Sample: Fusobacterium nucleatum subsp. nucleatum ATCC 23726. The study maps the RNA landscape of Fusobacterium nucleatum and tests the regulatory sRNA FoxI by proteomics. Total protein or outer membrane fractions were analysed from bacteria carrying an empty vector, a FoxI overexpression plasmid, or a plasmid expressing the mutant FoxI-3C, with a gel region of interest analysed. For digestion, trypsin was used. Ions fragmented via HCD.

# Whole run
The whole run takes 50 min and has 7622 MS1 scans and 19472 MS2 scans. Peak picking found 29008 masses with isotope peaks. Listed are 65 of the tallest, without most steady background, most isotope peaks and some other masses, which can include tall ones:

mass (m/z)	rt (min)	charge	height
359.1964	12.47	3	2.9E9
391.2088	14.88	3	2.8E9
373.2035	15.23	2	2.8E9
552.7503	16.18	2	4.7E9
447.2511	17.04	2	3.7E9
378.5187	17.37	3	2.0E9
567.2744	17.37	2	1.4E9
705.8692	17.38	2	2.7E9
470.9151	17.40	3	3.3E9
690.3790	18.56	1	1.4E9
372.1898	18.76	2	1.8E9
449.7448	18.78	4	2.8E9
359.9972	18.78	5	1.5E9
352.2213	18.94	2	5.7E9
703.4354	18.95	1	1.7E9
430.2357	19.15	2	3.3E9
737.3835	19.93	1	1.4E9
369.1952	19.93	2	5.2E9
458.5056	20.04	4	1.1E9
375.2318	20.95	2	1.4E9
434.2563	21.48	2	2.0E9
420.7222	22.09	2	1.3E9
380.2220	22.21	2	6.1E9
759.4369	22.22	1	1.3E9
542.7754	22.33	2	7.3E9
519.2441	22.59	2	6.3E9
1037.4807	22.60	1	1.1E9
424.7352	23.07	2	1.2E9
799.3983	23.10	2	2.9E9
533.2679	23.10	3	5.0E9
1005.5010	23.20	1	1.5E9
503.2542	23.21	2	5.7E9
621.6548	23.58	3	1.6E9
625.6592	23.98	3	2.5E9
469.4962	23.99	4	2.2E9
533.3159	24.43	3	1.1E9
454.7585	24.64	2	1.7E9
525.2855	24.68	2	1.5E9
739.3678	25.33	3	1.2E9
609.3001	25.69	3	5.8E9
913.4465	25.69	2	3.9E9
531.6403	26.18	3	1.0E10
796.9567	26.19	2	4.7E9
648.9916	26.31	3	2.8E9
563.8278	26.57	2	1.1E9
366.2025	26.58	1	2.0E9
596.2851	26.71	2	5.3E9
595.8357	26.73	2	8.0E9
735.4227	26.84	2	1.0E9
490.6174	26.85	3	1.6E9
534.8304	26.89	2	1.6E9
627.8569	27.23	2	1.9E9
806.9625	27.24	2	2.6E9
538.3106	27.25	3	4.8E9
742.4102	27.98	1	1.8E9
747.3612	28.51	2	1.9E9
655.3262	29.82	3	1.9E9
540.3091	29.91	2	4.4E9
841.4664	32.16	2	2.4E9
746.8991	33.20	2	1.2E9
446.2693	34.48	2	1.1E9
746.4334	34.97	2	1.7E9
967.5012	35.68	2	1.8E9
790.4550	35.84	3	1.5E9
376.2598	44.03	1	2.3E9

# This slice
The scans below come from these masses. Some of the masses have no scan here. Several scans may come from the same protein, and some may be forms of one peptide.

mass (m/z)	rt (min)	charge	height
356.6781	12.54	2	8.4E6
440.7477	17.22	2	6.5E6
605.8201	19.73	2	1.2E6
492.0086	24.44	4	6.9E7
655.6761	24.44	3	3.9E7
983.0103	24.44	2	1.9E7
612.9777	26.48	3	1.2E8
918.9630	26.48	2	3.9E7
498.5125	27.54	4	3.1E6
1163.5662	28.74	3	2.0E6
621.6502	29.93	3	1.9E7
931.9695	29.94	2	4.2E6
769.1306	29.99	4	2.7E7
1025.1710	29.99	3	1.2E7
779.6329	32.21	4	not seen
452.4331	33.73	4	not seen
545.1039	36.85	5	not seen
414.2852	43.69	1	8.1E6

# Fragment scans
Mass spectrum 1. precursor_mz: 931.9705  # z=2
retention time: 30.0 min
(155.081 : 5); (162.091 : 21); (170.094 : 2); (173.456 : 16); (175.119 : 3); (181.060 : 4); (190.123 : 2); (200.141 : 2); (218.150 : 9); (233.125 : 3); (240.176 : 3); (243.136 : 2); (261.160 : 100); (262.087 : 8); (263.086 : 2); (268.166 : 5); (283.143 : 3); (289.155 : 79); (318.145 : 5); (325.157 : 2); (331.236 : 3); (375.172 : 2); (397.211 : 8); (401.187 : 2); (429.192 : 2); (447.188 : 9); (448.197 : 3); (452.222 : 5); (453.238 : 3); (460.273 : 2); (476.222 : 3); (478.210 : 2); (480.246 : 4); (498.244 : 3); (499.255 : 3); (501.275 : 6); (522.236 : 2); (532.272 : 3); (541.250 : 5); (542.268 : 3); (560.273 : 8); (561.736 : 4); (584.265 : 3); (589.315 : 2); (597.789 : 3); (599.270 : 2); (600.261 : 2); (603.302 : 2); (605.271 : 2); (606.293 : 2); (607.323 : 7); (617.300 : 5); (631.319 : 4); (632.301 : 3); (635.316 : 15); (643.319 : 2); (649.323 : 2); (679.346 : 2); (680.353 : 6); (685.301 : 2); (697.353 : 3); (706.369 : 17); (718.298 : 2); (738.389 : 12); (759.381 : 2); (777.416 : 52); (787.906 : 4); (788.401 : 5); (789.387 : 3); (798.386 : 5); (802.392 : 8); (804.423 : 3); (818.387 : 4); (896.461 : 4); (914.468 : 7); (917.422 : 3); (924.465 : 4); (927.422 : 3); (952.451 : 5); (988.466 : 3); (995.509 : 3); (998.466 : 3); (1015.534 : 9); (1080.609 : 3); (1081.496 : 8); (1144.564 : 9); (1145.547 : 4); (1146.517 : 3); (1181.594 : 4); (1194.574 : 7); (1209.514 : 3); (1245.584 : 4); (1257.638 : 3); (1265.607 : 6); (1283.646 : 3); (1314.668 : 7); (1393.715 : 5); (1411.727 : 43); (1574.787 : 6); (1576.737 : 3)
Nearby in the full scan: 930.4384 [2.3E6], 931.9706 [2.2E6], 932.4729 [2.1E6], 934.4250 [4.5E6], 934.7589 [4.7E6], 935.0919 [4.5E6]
Assignment: (+26.02)-VYYPGLETHPGYEIAK
Confidence: highly likely, 85%
Lower-ranked matches: something else [less likely, 15%]
Fragment assignments:
mz,ion
261.160,a2
289.155,b2
777.416,y7
1411.727,y13
706.369,y13++
635.316,int PGLETH
218.150,y2
447.188,int PGYE
1015.534,y9
1144.564,y10
560.273,int PGYEI
397.211,int PGLE
1314.668,y12
914.468,y8
680.353,y6
1574.787,y14
155.081,int PG
452.222,b3
268.166,int PGL
788.401,y14++ isotope
1393.715,y13-H2O
318.145,int YPG
787.906,y14++
896.461,y8-H2O
331.236,y3
697.353,y13-H2O++
1257.638,y11
499.255,y9-H2O++
649.323,y12-NH3++
200.141,y2-H2O
606.293,b5
460.273,y4
243.136,int LE

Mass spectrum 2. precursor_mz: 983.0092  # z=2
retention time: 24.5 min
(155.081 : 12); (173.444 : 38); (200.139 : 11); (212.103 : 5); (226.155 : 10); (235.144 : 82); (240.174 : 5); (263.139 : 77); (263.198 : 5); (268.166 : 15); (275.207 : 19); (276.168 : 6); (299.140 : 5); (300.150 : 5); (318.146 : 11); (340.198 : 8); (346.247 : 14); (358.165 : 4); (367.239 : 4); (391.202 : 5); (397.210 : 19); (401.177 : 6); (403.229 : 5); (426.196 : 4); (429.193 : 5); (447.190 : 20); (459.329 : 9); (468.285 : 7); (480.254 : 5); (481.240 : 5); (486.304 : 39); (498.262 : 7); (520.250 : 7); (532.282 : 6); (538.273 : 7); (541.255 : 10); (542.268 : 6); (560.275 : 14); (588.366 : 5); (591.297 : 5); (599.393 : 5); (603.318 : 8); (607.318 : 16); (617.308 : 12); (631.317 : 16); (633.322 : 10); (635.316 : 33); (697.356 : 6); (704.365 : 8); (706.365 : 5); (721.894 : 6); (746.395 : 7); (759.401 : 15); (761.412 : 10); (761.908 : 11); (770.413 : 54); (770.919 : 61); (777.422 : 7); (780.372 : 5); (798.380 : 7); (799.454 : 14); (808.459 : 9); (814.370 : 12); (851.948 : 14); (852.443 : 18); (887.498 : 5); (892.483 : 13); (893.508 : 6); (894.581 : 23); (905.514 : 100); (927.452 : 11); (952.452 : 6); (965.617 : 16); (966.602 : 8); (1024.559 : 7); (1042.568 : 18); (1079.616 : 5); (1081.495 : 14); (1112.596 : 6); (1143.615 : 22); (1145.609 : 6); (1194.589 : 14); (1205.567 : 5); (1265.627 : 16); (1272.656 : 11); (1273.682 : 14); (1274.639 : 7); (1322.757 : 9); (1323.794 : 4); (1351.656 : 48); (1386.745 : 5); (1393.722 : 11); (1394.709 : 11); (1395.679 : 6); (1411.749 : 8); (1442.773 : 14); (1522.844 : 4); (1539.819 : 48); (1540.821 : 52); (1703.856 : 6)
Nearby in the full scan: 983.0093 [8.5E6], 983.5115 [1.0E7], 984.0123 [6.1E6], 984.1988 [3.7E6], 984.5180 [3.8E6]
Assignment: VYYPGLETHPGYEIAKK
Confidence: almost certain, 99%
Fragment assignments:
mz,ion
905.514,y8
235.144,a2
263.139,b2
770.919,y14++ isotope
770.413,y14++
1540.821,y14 isotope
1539.819,y14
635.316,int PGLETH
1143.615,y10
447.190,int PGYE
397.210,int PGLE
275.207,y2
1042.568,y9
852.443,y15++ isotope
268.166,int PGL
346.247,y3
560.275,int PGYEI
851.948,y15++
1442.773,y13
318.146,int YPG
1272.656,y11
761.908,y14-NH3++
761.412,y14-H2O++
459.329,y4
808.459,y7
1024.559,y9-H2O
721.894,y13++
887.498,y8-H2O
588.366,y5
481.240,int LETH
426.196,b3

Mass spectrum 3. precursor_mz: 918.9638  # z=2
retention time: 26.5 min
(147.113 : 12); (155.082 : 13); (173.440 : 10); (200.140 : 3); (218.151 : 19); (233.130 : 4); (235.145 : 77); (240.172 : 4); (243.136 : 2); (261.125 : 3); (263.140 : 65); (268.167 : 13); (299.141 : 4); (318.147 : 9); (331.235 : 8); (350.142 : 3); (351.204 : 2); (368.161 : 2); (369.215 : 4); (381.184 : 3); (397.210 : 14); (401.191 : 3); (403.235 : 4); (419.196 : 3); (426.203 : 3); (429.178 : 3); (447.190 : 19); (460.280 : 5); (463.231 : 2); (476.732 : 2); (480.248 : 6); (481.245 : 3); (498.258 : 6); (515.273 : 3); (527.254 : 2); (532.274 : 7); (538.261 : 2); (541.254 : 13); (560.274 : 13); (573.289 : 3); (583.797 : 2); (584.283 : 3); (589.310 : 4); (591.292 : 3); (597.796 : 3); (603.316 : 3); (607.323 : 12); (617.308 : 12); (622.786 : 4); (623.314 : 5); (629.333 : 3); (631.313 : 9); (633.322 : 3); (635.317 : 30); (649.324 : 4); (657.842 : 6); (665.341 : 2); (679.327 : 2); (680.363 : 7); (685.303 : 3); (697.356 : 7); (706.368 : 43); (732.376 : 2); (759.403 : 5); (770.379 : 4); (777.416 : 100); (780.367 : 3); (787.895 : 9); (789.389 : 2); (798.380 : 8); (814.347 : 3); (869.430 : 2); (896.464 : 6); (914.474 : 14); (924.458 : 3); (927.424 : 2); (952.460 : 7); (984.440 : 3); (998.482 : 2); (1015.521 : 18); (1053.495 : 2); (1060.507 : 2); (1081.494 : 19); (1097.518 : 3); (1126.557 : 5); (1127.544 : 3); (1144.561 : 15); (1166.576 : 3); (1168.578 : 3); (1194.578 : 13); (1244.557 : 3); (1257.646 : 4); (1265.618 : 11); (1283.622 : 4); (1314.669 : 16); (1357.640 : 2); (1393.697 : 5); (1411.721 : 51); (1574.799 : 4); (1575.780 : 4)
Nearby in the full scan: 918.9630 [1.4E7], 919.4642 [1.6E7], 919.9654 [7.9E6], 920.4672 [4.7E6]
Against scan 1, this peptide measures about 26.01 Da lighter. The peaks in common include scan 1's y9, y10, y11, y12, y13, y13++, y14 and y14++. Shifted by that mass: that scan's b2 to 263.140, b3 to 426.203.
Assignment: VYYPGLETHPGYEIAK
Confidence: almost certain, 99%
Fragment assignments:
mz,ion
777.416,y7
235.145,a2
263.140,b2
1411.721,y13
706.368,y13++
635.317,int PGLETH
218.151,y2
447.190,int PGYE
1015.521,y9
1314.669,y12
1144.561,y10
397.210,int PGLE
914.474,y8
155.082,int PG
560.274,int PGYEI
268.167,int PGL
147.113,y1
787.895,y14++
318.147,int YPG
631.313,int PGYEIA
331.235,y3
697.356,y13-H2O++
680.363,y6
498.258,int PGLET
896.464,y8-H2O
657.842,y12++
1393.697,y13-H2O
1126.557,y10-H2O
759.403,y7-H2O
460.280,y4
649.324,y12-NH3++
1257.646,y11
1574.799,y14
233.130,int YP-CO
481.245,int LETH
261.125,int YP
200.140,y2-H2O
426.203,b3
629.333,y11++
1127.544,y10-NH3
869.430,y15++
1060.507,b9
243.136,int LE

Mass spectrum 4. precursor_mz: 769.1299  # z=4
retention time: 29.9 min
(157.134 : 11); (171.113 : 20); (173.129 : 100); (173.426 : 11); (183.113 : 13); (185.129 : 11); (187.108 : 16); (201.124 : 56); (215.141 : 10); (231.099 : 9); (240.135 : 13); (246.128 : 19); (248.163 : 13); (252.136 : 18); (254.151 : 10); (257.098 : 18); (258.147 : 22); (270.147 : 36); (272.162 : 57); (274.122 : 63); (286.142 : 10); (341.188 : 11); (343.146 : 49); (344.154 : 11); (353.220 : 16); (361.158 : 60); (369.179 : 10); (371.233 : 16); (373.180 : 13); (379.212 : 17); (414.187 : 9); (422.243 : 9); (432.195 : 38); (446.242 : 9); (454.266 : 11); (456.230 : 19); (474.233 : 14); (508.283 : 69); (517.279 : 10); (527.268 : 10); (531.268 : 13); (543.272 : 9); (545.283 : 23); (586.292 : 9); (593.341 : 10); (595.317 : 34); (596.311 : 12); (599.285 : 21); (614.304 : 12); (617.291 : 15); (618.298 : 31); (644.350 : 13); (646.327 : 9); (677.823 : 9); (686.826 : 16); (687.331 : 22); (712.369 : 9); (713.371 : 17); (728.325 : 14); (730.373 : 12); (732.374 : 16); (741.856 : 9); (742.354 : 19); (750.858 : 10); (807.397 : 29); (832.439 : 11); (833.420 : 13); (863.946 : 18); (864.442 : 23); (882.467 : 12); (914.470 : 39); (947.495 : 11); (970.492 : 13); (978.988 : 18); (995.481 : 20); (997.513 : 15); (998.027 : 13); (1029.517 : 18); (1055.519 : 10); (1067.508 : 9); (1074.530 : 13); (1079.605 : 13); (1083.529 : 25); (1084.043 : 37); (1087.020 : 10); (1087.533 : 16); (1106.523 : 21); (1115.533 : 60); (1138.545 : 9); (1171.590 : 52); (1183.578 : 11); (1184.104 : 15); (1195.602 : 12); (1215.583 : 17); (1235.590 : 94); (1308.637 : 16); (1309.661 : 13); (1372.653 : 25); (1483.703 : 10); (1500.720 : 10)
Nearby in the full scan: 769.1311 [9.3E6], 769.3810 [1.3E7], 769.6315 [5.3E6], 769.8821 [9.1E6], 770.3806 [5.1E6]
Assignment: LC(+57.02)SLAVSLGDTETLIQHPASM(+15.99)THSPYTK
Confidence: almost certain, 99%
Fragment assignments:
mz,ion
173.129,int SL-CO
1235.590,y11
508.283,y4
274.122,b2
361.158,b3
1115.533,y20++
272.162,int SLA
201.124,int SL
1171.590,b22++
343.146,b3-H2O
914.470,y16++
432.195,int C(+57.02)SLA
595.317,y5
618.298,y11++
807.397,y14++
1372.653,y12
545.283,b5
864.442,y15++ isotope
687.331,y12++ isotope
258.147,int AVS
1106.523,y20-H2O++
171.113,int AV
456.230,b4-H2O
742.354,y13-NH3++
246.128,a2
978.988,y17++
1029.517,y18++
863.946,y15++
1215.583,y22++
379.212,int IQH
713.371,b7-H2O
686.826,y12++
732.374,y6
371.233,int SLAV
187.108,int VS
997.513,y18-CH4SO++
474.233,b4
248.163,y2
833.420,y7
970.492,y17-NH3++
1074.530,y10-CH4SO
240.135,int AVS-H2O
183.113,int SL-H2O
644.350,b6
882.467,y16-CH4SO++
185.129,int LA
157.134,int LA-CO
527.268,b5-H2O
286.142,int LGD
254.151,int SLA-H2O
215.141,int TL
1483.703,y13-NH3
1500.720,y13
1087.020,y19++
750.858,y13++
1138.545,y10
231.099,int TE
741.856,y13-H2O++
677.823,y12-H2O++
1067.508,y9

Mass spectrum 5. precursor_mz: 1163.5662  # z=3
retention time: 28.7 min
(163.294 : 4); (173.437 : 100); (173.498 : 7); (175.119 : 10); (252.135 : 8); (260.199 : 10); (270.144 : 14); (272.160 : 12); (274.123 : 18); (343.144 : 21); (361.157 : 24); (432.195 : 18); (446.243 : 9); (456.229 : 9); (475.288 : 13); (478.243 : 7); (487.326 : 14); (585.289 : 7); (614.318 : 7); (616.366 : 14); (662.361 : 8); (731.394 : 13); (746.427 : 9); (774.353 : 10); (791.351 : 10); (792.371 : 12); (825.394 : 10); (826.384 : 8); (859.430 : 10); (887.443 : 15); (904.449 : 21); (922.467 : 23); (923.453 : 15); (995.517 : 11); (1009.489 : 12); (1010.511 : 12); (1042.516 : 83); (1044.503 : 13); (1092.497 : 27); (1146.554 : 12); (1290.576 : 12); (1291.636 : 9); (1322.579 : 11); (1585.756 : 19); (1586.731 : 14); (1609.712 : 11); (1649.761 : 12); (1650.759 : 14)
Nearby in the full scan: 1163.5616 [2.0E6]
Assignment: LC(+57.02)SLAVSLGDTETLIQHPASM(+15.99)THSPYTKEER at M+1
Confidence: highly likely, 85%
Lower-ranked matches: something else [less likely, 15%]
Fragment assignments:
mz,ion
361.157,b3
922.467,y7
904.449,y7-H2O
343.144,b3-H2O
1585.756,y14-CH4SO
274.123,b2
432.195,int C(+57.02)SLA
1650.759,y14 isotope
1146.554,y9
1009.489,y8
1649.761,y14
272.160,int SLA
175.119,y1
456.229,b4-H2O

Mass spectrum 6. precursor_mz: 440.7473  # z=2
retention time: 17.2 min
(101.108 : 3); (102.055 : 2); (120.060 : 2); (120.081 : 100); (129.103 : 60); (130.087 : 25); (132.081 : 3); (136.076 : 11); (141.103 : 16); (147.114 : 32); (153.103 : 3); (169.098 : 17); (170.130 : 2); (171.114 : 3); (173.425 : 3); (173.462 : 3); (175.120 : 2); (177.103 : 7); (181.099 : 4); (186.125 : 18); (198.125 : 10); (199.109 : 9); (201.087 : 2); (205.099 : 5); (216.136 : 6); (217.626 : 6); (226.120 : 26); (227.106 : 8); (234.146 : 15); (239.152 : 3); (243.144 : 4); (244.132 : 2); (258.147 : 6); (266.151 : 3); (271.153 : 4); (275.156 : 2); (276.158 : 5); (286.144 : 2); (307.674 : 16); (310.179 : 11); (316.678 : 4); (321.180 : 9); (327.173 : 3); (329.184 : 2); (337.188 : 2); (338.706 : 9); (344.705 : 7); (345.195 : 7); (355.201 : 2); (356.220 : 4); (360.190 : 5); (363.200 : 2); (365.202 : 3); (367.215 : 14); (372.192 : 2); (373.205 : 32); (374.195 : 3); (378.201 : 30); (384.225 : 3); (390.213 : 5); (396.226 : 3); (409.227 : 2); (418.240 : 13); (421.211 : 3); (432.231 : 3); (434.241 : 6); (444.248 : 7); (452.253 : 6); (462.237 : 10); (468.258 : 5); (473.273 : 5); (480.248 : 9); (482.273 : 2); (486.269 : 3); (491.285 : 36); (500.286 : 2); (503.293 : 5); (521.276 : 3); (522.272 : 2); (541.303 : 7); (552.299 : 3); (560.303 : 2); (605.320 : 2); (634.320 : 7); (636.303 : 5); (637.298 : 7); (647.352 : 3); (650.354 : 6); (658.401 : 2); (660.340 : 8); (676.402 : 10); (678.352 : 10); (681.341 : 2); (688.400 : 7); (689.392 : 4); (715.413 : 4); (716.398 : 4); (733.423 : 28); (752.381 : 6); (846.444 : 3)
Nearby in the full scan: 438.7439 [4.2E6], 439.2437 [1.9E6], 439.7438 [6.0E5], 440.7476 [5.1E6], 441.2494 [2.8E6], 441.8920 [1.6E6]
Assignment: KNKEFSK
Confidence: more likely than not, 65%
Lower-ranked matches: something else [less likely, 35%]
Fragment assignments:
mz,ion
120.081,Imm-F
129.103,y1-H2O
147.114,y1
226.120,b2-NH3
130.087,y1-NH3
234.146,y2
216.136,y2-H2O
752.381,y6
243.144,b2
101.108,a1
432.231,parent-NH3++
647.352,b5
482.273,b4-H2O
372.192,int NKE
363.200,y3-H2O
102.055,Imm-E
500.286,b4

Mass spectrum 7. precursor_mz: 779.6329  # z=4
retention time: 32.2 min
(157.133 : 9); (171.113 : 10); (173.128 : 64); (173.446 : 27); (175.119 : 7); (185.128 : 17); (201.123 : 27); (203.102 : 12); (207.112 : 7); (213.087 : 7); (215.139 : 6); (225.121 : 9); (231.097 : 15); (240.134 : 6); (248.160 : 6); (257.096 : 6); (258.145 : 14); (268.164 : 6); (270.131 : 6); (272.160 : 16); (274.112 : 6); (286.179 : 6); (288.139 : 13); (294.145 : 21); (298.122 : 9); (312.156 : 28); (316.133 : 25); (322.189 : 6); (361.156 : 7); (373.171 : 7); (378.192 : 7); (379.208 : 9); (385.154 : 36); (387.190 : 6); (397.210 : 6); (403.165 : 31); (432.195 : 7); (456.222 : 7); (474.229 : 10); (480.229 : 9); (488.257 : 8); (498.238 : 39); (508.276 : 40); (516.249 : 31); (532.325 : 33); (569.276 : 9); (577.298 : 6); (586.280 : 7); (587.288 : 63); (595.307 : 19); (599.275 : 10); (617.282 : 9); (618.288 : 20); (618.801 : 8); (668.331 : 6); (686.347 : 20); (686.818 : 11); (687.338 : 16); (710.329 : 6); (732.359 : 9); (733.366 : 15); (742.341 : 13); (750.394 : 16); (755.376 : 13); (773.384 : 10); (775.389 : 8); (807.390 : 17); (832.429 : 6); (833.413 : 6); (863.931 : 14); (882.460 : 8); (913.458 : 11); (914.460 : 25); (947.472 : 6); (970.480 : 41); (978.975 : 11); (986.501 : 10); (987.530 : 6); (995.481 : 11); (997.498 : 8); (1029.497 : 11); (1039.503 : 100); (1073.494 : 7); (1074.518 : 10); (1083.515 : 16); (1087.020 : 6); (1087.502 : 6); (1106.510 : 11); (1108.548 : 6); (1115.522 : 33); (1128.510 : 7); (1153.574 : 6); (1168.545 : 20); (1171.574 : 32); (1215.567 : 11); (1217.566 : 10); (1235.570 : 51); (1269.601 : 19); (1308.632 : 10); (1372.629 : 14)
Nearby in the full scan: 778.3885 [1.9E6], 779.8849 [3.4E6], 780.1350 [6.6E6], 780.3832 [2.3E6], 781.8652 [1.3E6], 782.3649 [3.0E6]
Compared with scan 4, the neutral mass is about 42.01 Da heavier. Recurring here: that scan's y12++, y14++, y15++, y16++, y17++, y18++, y19++ and y20++. Moved by the same mass: that scan's b2 to 316.133, b3 to 403.165, b4 to 516.249, b5 to 587.288, b6 to 686.347.
Assignment: (+42.01)-LC(+57.02)SLAVSLGDTETLIQHPASM(+15.99)THSPYTK
Confidence: highly likely, 85%
Lower-ranked matches: something else [less likely, 15%]
Fragment assignments:
mz,ion
173.128,int SL-CO
587.288,b5
1235.570,y11
508.276,y4
498.238,b4-H2O
385.154,b3-H2O
1115.522,y20++
1171.574,y11-CH4SO
516.249,b4
403.165,b3
201.123,int SL
914.460,y16++
316.133,b2
686.347,b6
618.288,y11++
595.307,y5
185.128,int LA
807.390,y14++
272.160,int SLA
231.097,int TE
258.145,int AVS
1372.629,y12
863.931,y15++
742.341,y13-NH3++
288.139,a2
755.376,b7-H2O
203.102,int TE-CO
1029.497,y18++
686.818,y12++
978.975,y17++
1106.510,y20-H2O++
171.113,int AV
773.384,b7
1074.518,y10-CH4SO
1217.566,y11-H2O
1308.632,y12-CH4SO
569.276,b5-H2O
732.359,y6
379.208,int IQH
157.133,int LA-CO
298.122,b2-H2O
775.389,y14-CH4SO++
882.460,y16-CH4SO++
997.498,y18-CH4SO++
213.087,int TE-H2O
361.156,int C(+57.02)SL
373.171,int SLGD
833.413,y7
248.160,y2
387.190,int LGDT
240.134,int AVS-H2O
1087.020,y19++
215.139,int TL
577.298,y5-H2O

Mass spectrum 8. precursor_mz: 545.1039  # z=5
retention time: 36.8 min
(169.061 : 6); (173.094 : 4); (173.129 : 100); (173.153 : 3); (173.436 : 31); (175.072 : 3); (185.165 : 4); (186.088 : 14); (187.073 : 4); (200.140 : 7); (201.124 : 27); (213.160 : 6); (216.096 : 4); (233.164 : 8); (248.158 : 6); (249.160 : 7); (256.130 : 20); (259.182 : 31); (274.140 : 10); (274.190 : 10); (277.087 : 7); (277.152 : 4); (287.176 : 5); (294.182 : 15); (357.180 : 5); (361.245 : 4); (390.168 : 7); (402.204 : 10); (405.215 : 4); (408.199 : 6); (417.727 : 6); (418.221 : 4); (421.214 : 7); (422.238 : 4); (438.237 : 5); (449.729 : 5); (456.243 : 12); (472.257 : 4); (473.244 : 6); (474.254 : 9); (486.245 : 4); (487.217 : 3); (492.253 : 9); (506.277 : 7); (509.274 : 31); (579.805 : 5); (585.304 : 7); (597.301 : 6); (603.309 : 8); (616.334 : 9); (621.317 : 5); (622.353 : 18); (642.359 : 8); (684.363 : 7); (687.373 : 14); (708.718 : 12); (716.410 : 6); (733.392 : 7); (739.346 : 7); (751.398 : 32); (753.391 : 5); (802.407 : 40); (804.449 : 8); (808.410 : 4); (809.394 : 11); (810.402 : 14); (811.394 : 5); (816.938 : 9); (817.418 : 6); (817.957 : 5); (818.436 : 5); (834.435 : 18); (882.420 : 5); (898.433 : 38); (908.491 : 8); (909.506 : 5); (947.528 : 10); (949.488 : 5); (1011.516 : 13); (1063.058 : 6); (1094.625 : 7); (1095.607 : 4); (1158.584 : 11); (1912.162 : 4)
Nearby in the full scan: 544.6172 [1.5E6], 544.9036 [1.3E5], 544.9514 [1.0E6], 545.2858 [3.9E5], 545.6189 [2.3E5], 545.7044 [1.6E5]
Assignment: unassigned

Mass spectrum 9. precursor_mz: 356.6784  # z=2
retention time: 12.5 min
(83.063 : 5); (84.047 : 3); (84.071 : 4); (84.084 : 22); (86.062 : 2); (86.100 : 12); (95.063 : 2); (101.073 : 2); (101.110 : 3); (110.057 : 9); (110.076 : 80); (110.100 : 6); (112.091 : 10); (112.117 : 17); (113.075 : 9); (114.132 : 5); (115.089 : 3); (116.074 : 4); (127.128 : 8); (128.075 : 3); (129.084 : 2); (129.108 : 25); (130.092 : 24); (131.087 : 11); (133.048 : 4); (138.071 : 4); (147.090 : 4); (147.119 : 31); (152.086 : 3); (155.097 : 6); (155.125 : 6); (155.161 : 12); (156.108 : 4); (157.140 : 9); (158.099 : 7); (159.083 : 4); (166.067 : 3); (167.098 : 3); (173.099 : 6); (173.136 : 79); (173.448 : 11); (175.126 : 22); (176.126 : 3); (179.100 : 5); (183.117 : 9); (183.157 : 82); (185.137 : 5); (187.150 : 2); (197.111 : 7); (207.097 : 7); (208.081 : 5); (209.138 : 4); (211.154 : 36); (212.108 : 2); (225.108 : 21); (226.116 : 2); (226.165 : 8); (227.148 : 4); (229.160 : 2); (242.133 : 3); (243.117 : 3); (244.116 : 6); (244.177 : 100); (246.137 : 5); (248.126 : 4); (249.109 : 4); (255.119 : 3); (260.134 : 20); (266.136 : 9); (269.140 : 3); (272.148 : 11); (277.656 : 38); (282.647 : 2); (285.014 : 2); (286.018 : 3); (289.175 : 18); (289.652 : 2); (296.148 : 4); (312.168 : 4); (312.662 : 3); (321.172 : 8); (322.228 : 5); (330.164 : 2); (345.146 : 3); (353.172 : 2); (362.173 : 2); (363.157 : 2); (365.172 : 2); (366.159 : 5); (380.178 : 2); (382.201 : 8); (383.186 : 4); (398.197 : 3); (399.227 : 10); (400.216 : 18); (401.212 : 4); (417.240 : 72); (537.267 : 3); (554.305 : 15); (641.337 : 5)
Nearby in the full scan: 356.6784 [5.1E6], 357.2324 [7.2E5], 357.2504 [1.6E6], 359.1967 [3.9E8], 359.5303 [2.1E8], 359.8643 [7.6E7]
Assignment: not identified

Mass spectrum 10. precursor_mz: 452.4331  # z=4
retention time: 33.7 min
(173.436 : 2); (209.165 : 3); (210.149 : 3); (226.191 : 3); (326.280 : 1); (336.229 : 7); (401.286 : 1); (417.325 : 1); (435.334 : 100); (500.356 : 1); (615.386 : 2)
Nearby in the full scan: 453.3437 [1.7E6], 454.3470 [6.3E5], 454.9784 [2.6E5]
Assignment: none found

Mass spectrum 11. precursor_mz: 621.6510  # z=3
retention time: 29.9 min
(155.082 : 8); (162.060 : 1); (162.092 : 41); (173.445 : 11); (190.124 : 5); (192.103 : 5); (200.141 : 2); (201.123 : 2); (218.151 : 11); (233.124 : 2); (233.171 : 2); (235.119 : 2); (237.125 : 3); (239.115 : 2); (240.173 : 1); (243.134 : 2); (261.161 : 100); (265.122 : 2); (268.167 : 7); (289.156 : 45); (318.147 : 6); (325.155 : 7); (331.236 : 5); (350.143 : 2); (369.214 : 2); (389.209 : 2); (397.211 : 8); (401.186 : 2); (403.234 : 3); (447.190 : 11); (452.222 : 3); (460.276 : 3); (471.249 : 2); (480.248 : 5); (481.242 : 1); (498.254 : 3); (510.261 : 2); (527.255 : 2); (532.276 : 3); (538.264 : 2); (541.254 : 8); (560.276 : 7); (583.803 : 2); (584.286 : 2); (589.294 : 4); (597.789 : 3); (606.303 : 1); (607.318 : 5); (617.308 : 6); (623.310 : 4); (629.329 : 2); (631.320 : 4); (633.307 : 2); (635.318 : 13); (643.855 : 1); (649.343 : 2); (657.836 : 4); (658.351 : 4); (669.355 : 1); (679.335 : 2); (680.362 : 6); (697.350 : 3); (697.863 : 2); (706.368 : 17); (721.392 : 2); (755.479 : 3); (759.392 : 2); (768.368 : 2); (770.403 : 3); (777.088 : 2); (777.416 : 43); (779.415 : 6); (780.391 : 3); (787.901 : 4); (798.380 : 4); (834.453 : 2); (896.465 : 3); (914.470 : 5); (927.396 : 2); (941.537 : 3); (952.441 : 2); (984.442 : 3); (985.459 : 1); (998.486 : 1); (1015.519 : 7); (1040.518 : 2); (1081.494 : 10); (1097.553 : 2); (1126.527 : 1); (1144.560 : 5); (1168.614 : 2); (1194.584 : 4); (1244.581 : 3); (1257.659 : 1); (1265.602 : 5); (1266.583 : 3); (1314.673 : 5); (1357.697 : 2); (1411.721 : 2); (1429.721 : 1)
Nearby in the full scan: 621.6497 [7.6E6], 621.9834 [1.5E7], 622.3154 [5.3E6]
The same neutral mass as scan 1, at another charge and at about the same time. Shared peaks include scan 1's y8, y9, y10, y11, y12, y13, y13++ and y14++.
Assignment: (+26.02)-VYYPGLETHPGYEIAK
Confidence: more likely than not, 80%
Lower-ranked matches: something else [less likely, 20%]
Fragment assignments:
mz,ion
261.161,a2
289.156,b2
777.416,y7
706.368,y13++
635.318,int PGLETH
218.151,y2
447.190,int PGYE
397.211,int PGLE
155.082,int PG
560.276,int PGYEI
1015.519,y9
268.167,int PGL
318.147,int YPG
680.362,y6
1144.560,y10
914.470,y8
1314.673,y12
331.236,y3
657.836,y12++
787.901,y14++
452.222,b3
697.350,y13-H2O++
896.465,y8-H2O
498.254,int PGLET
460.276,y4
200.141,y2-H2O
239.115,int TH
235.119,int HP
243.134,int LE
389.209,y7++
471.249,y13+++
629.329,y11++
697.863,y13-NH3++
759.392,y7-H2O
201.123,y2-NH3
1411.721,y13
481.242,int LETH
1257.659,y11
998.486,y9-NH3
606.303,b5

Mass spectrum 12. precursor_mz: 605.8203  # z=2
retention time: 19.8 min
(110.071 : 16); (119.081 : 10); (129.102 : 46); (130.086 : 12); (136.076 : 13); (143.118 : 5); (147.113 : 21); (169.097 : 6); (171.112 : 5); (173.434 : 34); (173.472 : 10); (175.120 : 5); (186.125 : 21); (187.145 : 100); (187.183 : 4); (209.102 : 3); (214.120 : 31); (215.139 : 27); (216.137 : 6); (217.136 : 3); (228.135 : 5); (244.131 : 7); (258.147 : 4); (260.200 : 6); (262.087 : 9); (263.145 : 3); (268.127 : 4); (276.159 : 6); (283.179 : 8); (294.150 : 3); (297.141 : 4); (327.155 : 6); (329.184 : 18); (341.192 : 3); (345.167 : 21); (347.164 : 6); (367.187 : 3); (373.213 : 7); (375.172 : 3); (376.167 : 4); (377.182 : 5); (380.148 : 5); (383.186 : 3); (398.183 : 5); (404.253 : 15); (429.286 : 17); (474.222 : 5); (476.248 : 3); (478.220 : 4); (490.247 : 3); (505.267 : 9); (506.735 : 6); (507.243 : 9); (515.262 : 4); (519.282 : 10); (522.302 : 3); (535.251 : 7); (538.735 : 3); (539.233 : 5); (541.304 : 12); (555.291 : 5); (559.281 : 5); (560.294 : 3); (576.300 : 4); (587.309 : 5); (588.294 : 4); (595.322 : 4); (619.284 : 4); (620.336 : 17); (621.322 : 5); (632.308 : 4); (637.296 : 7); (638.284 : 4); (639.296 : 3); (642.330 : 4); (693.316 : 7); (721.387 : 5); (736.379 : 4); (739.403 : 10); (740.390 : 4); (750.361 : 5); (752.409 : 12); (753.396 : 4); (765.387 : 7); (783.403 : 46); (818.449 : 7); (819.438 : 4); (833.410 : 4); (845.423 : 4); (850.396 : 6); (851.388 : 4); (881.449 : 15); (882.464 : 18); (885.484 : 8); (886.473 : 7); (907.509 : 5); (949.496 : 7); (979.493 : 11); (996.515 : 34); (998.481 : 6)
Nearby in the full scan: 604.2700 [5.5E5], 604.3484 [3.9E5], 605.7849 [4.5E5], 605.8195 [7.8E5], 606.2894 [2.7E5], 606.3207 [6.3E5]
Assignment: TLNVYTDKEK
Confidence: almost certain, 99%
Fragment assignments:
mz,ion
187.145,a2
129.102,y1-H2O
783.403,y6
996.515,y8
215.139,b2
147.113,y1
329.184,b3
882.464,y7
620.336,y5
404.253,y3
136.076,Imm-Y
130.086,y1-NH3
979.493,y8-NH3
519.282,y4
765.387,y6-H2O
276.159,y2
555.291,y9++
474.222,int TDKE
380.148,int YTD
258.147,y2-H2O
490.247,y8-NH3++
383.186,y6-H2O++

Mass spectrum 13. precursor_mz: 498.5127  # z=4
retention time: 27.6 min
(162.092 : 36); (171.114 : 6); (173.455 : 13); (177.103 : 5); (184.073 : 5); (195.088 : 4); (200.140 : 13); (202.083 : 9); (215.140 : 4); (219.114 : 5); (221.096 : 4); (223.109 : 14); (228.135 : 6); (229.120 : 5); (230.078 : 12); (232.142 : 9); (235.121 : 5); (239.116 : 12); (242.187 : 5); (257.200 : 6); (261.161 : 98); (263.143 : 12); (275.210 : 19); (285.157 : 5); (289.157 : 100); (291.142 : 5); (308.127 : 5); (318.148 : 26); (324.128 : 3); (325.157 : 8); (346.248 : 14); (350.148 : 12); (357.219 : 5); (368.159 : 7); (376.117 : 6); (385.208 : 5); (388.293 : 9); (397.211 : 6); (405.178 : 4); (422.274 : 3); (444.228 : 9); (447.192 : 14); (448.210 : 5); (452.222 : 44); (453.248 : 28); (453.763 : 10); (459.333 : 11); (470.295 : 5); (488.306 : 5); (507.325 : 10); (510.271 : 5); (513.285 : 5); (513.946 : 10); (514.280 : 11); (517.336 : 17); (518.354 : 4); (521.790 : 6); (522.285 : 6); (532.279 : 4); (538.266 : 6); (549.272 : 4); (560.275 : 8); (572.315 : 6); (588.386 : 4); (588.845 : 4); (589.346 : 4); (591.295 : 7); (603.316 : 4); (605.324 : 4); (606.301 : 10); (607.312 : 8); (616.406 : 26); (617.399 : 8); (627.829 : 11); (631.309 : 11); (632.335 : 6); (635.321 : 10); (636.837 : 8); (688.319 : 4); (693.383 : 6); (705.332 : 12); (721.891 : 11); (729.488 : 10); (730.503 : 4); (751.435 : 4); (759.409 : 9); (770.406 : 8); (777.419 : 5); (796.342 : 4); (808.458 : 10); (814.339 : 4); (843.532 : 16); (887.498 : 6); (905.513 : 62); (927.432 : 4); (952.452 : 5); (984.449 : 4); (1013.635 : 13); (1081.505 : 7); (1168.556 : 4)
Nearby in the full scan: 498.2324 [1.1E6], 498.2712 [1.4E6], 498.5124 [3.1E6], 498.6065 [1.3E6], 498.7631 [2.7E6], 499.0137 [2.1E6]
Relative to scan 2, the neutral mass is about 26.02 Da heavier. The peaks in common include scan 2's y2, y3, y4, y7, y8, y13++ and y14++. Shifted by that mass: scan 2's b2 to 289.157, b3 to 452.222.
Assignment: (+26.02)-VYYPGLETHPGYEIAKK
Confidence: highly likely, 85%
Lower-ranked matches: something else [less likely, 15%]
Fragment assignments:
mz,ion
289.157,b2
261.161,a2
905.513,y8
452.222,b3
318.148,int YPG
275.210,y2
346.248,y3
447.192,int PGYE
200.140,int AK
239.116,int TH
350.148,int ETH-H2O
627.829,y11-H2O++
721.891,y13++
459.333,y4
514.280,y14+++ isotope
631.309,int PGYEIA
513.946,y14+++
606.301,b5
808.458,y7
635.321,int PGLETH
770.406,y14++
636.837,y11++
560.275,int PGYEI
368.159,int ETH
887.498,y8-H2O
521.790,y9++
171.114,int GL
693.383,y12++
257.200,y2-H2O
397.211,int PGLE
572.315,y10++
235.121,int HP
513.285,y9-NH3++
751.435,y6
549.272,b4

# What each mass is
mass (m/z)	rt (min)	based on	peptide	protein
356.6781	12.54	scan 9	unlabelled	-
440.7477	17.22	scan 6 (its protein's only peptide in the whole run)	KNKEFSK (uncertain)	Uncharacterized protein (A0A2N6TJ48), if the peptide is right (rests on one peptide)
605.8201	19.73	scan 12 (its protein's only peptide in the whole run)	TLNVYTDKEK	glmS (rests on one peptide)
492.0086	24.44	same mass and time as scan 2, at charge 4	VYYPGLETHPGYEIAKK	FN1419
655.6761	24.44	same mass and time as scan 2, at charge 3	VYYPGLETHPGYEIAKK	FN1419
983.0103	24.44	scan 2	VYYPGLETHPGYEIAKK	FN1419
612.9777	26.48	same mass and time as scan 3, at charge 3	VYYPGLETHPGYEIAK	FN1419
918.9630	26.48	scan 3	VYYPGLETHPGYEIAK	FN1419
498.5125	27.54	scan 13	(+26.02)-VYYPGLETHPGYEIAKK	FN1419
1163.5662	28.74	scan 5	LC(+57.02)SLAVSLGDTETLIQHPASM(+15.99)THSPYTKEER at M+1	FN1419
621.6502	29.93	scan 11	(+26.02)-VYYPGLETHPGYEIAK (uncertain)	FN1419, if the peptide is right
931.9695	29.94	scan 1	(+26.02)-VYYPGLETHPGYEIAK	FN1419
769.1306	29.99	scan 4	LC(+57.02)SLAVSLGDTETLIQHPASM(+15.99)THSPYTK	FN1419
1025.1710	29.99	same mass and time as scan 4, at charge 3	LC(+57.02)SLAVSLGDTETLIQHPASM(+15.99)THSPYTK	FN1419
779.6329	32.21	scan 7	(+42.01)-LC(+57.02)SLAVSLGDTETLIQHPASM(+15.99)THSPYTK	FN1419
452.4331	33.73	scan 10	unlabelled	-
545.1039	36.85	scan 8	unlabelled	-
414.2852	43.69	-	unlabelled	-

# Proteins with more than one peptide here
- Scans 1, 2, 3, 4, 5, 7 and 13: 4 peptides of L-methionine gamma-lyase (FN1419, Q8RDT4). These scans cover residues 287-303 and 332-362 of its 395 residues. Scan 11 may belong here too.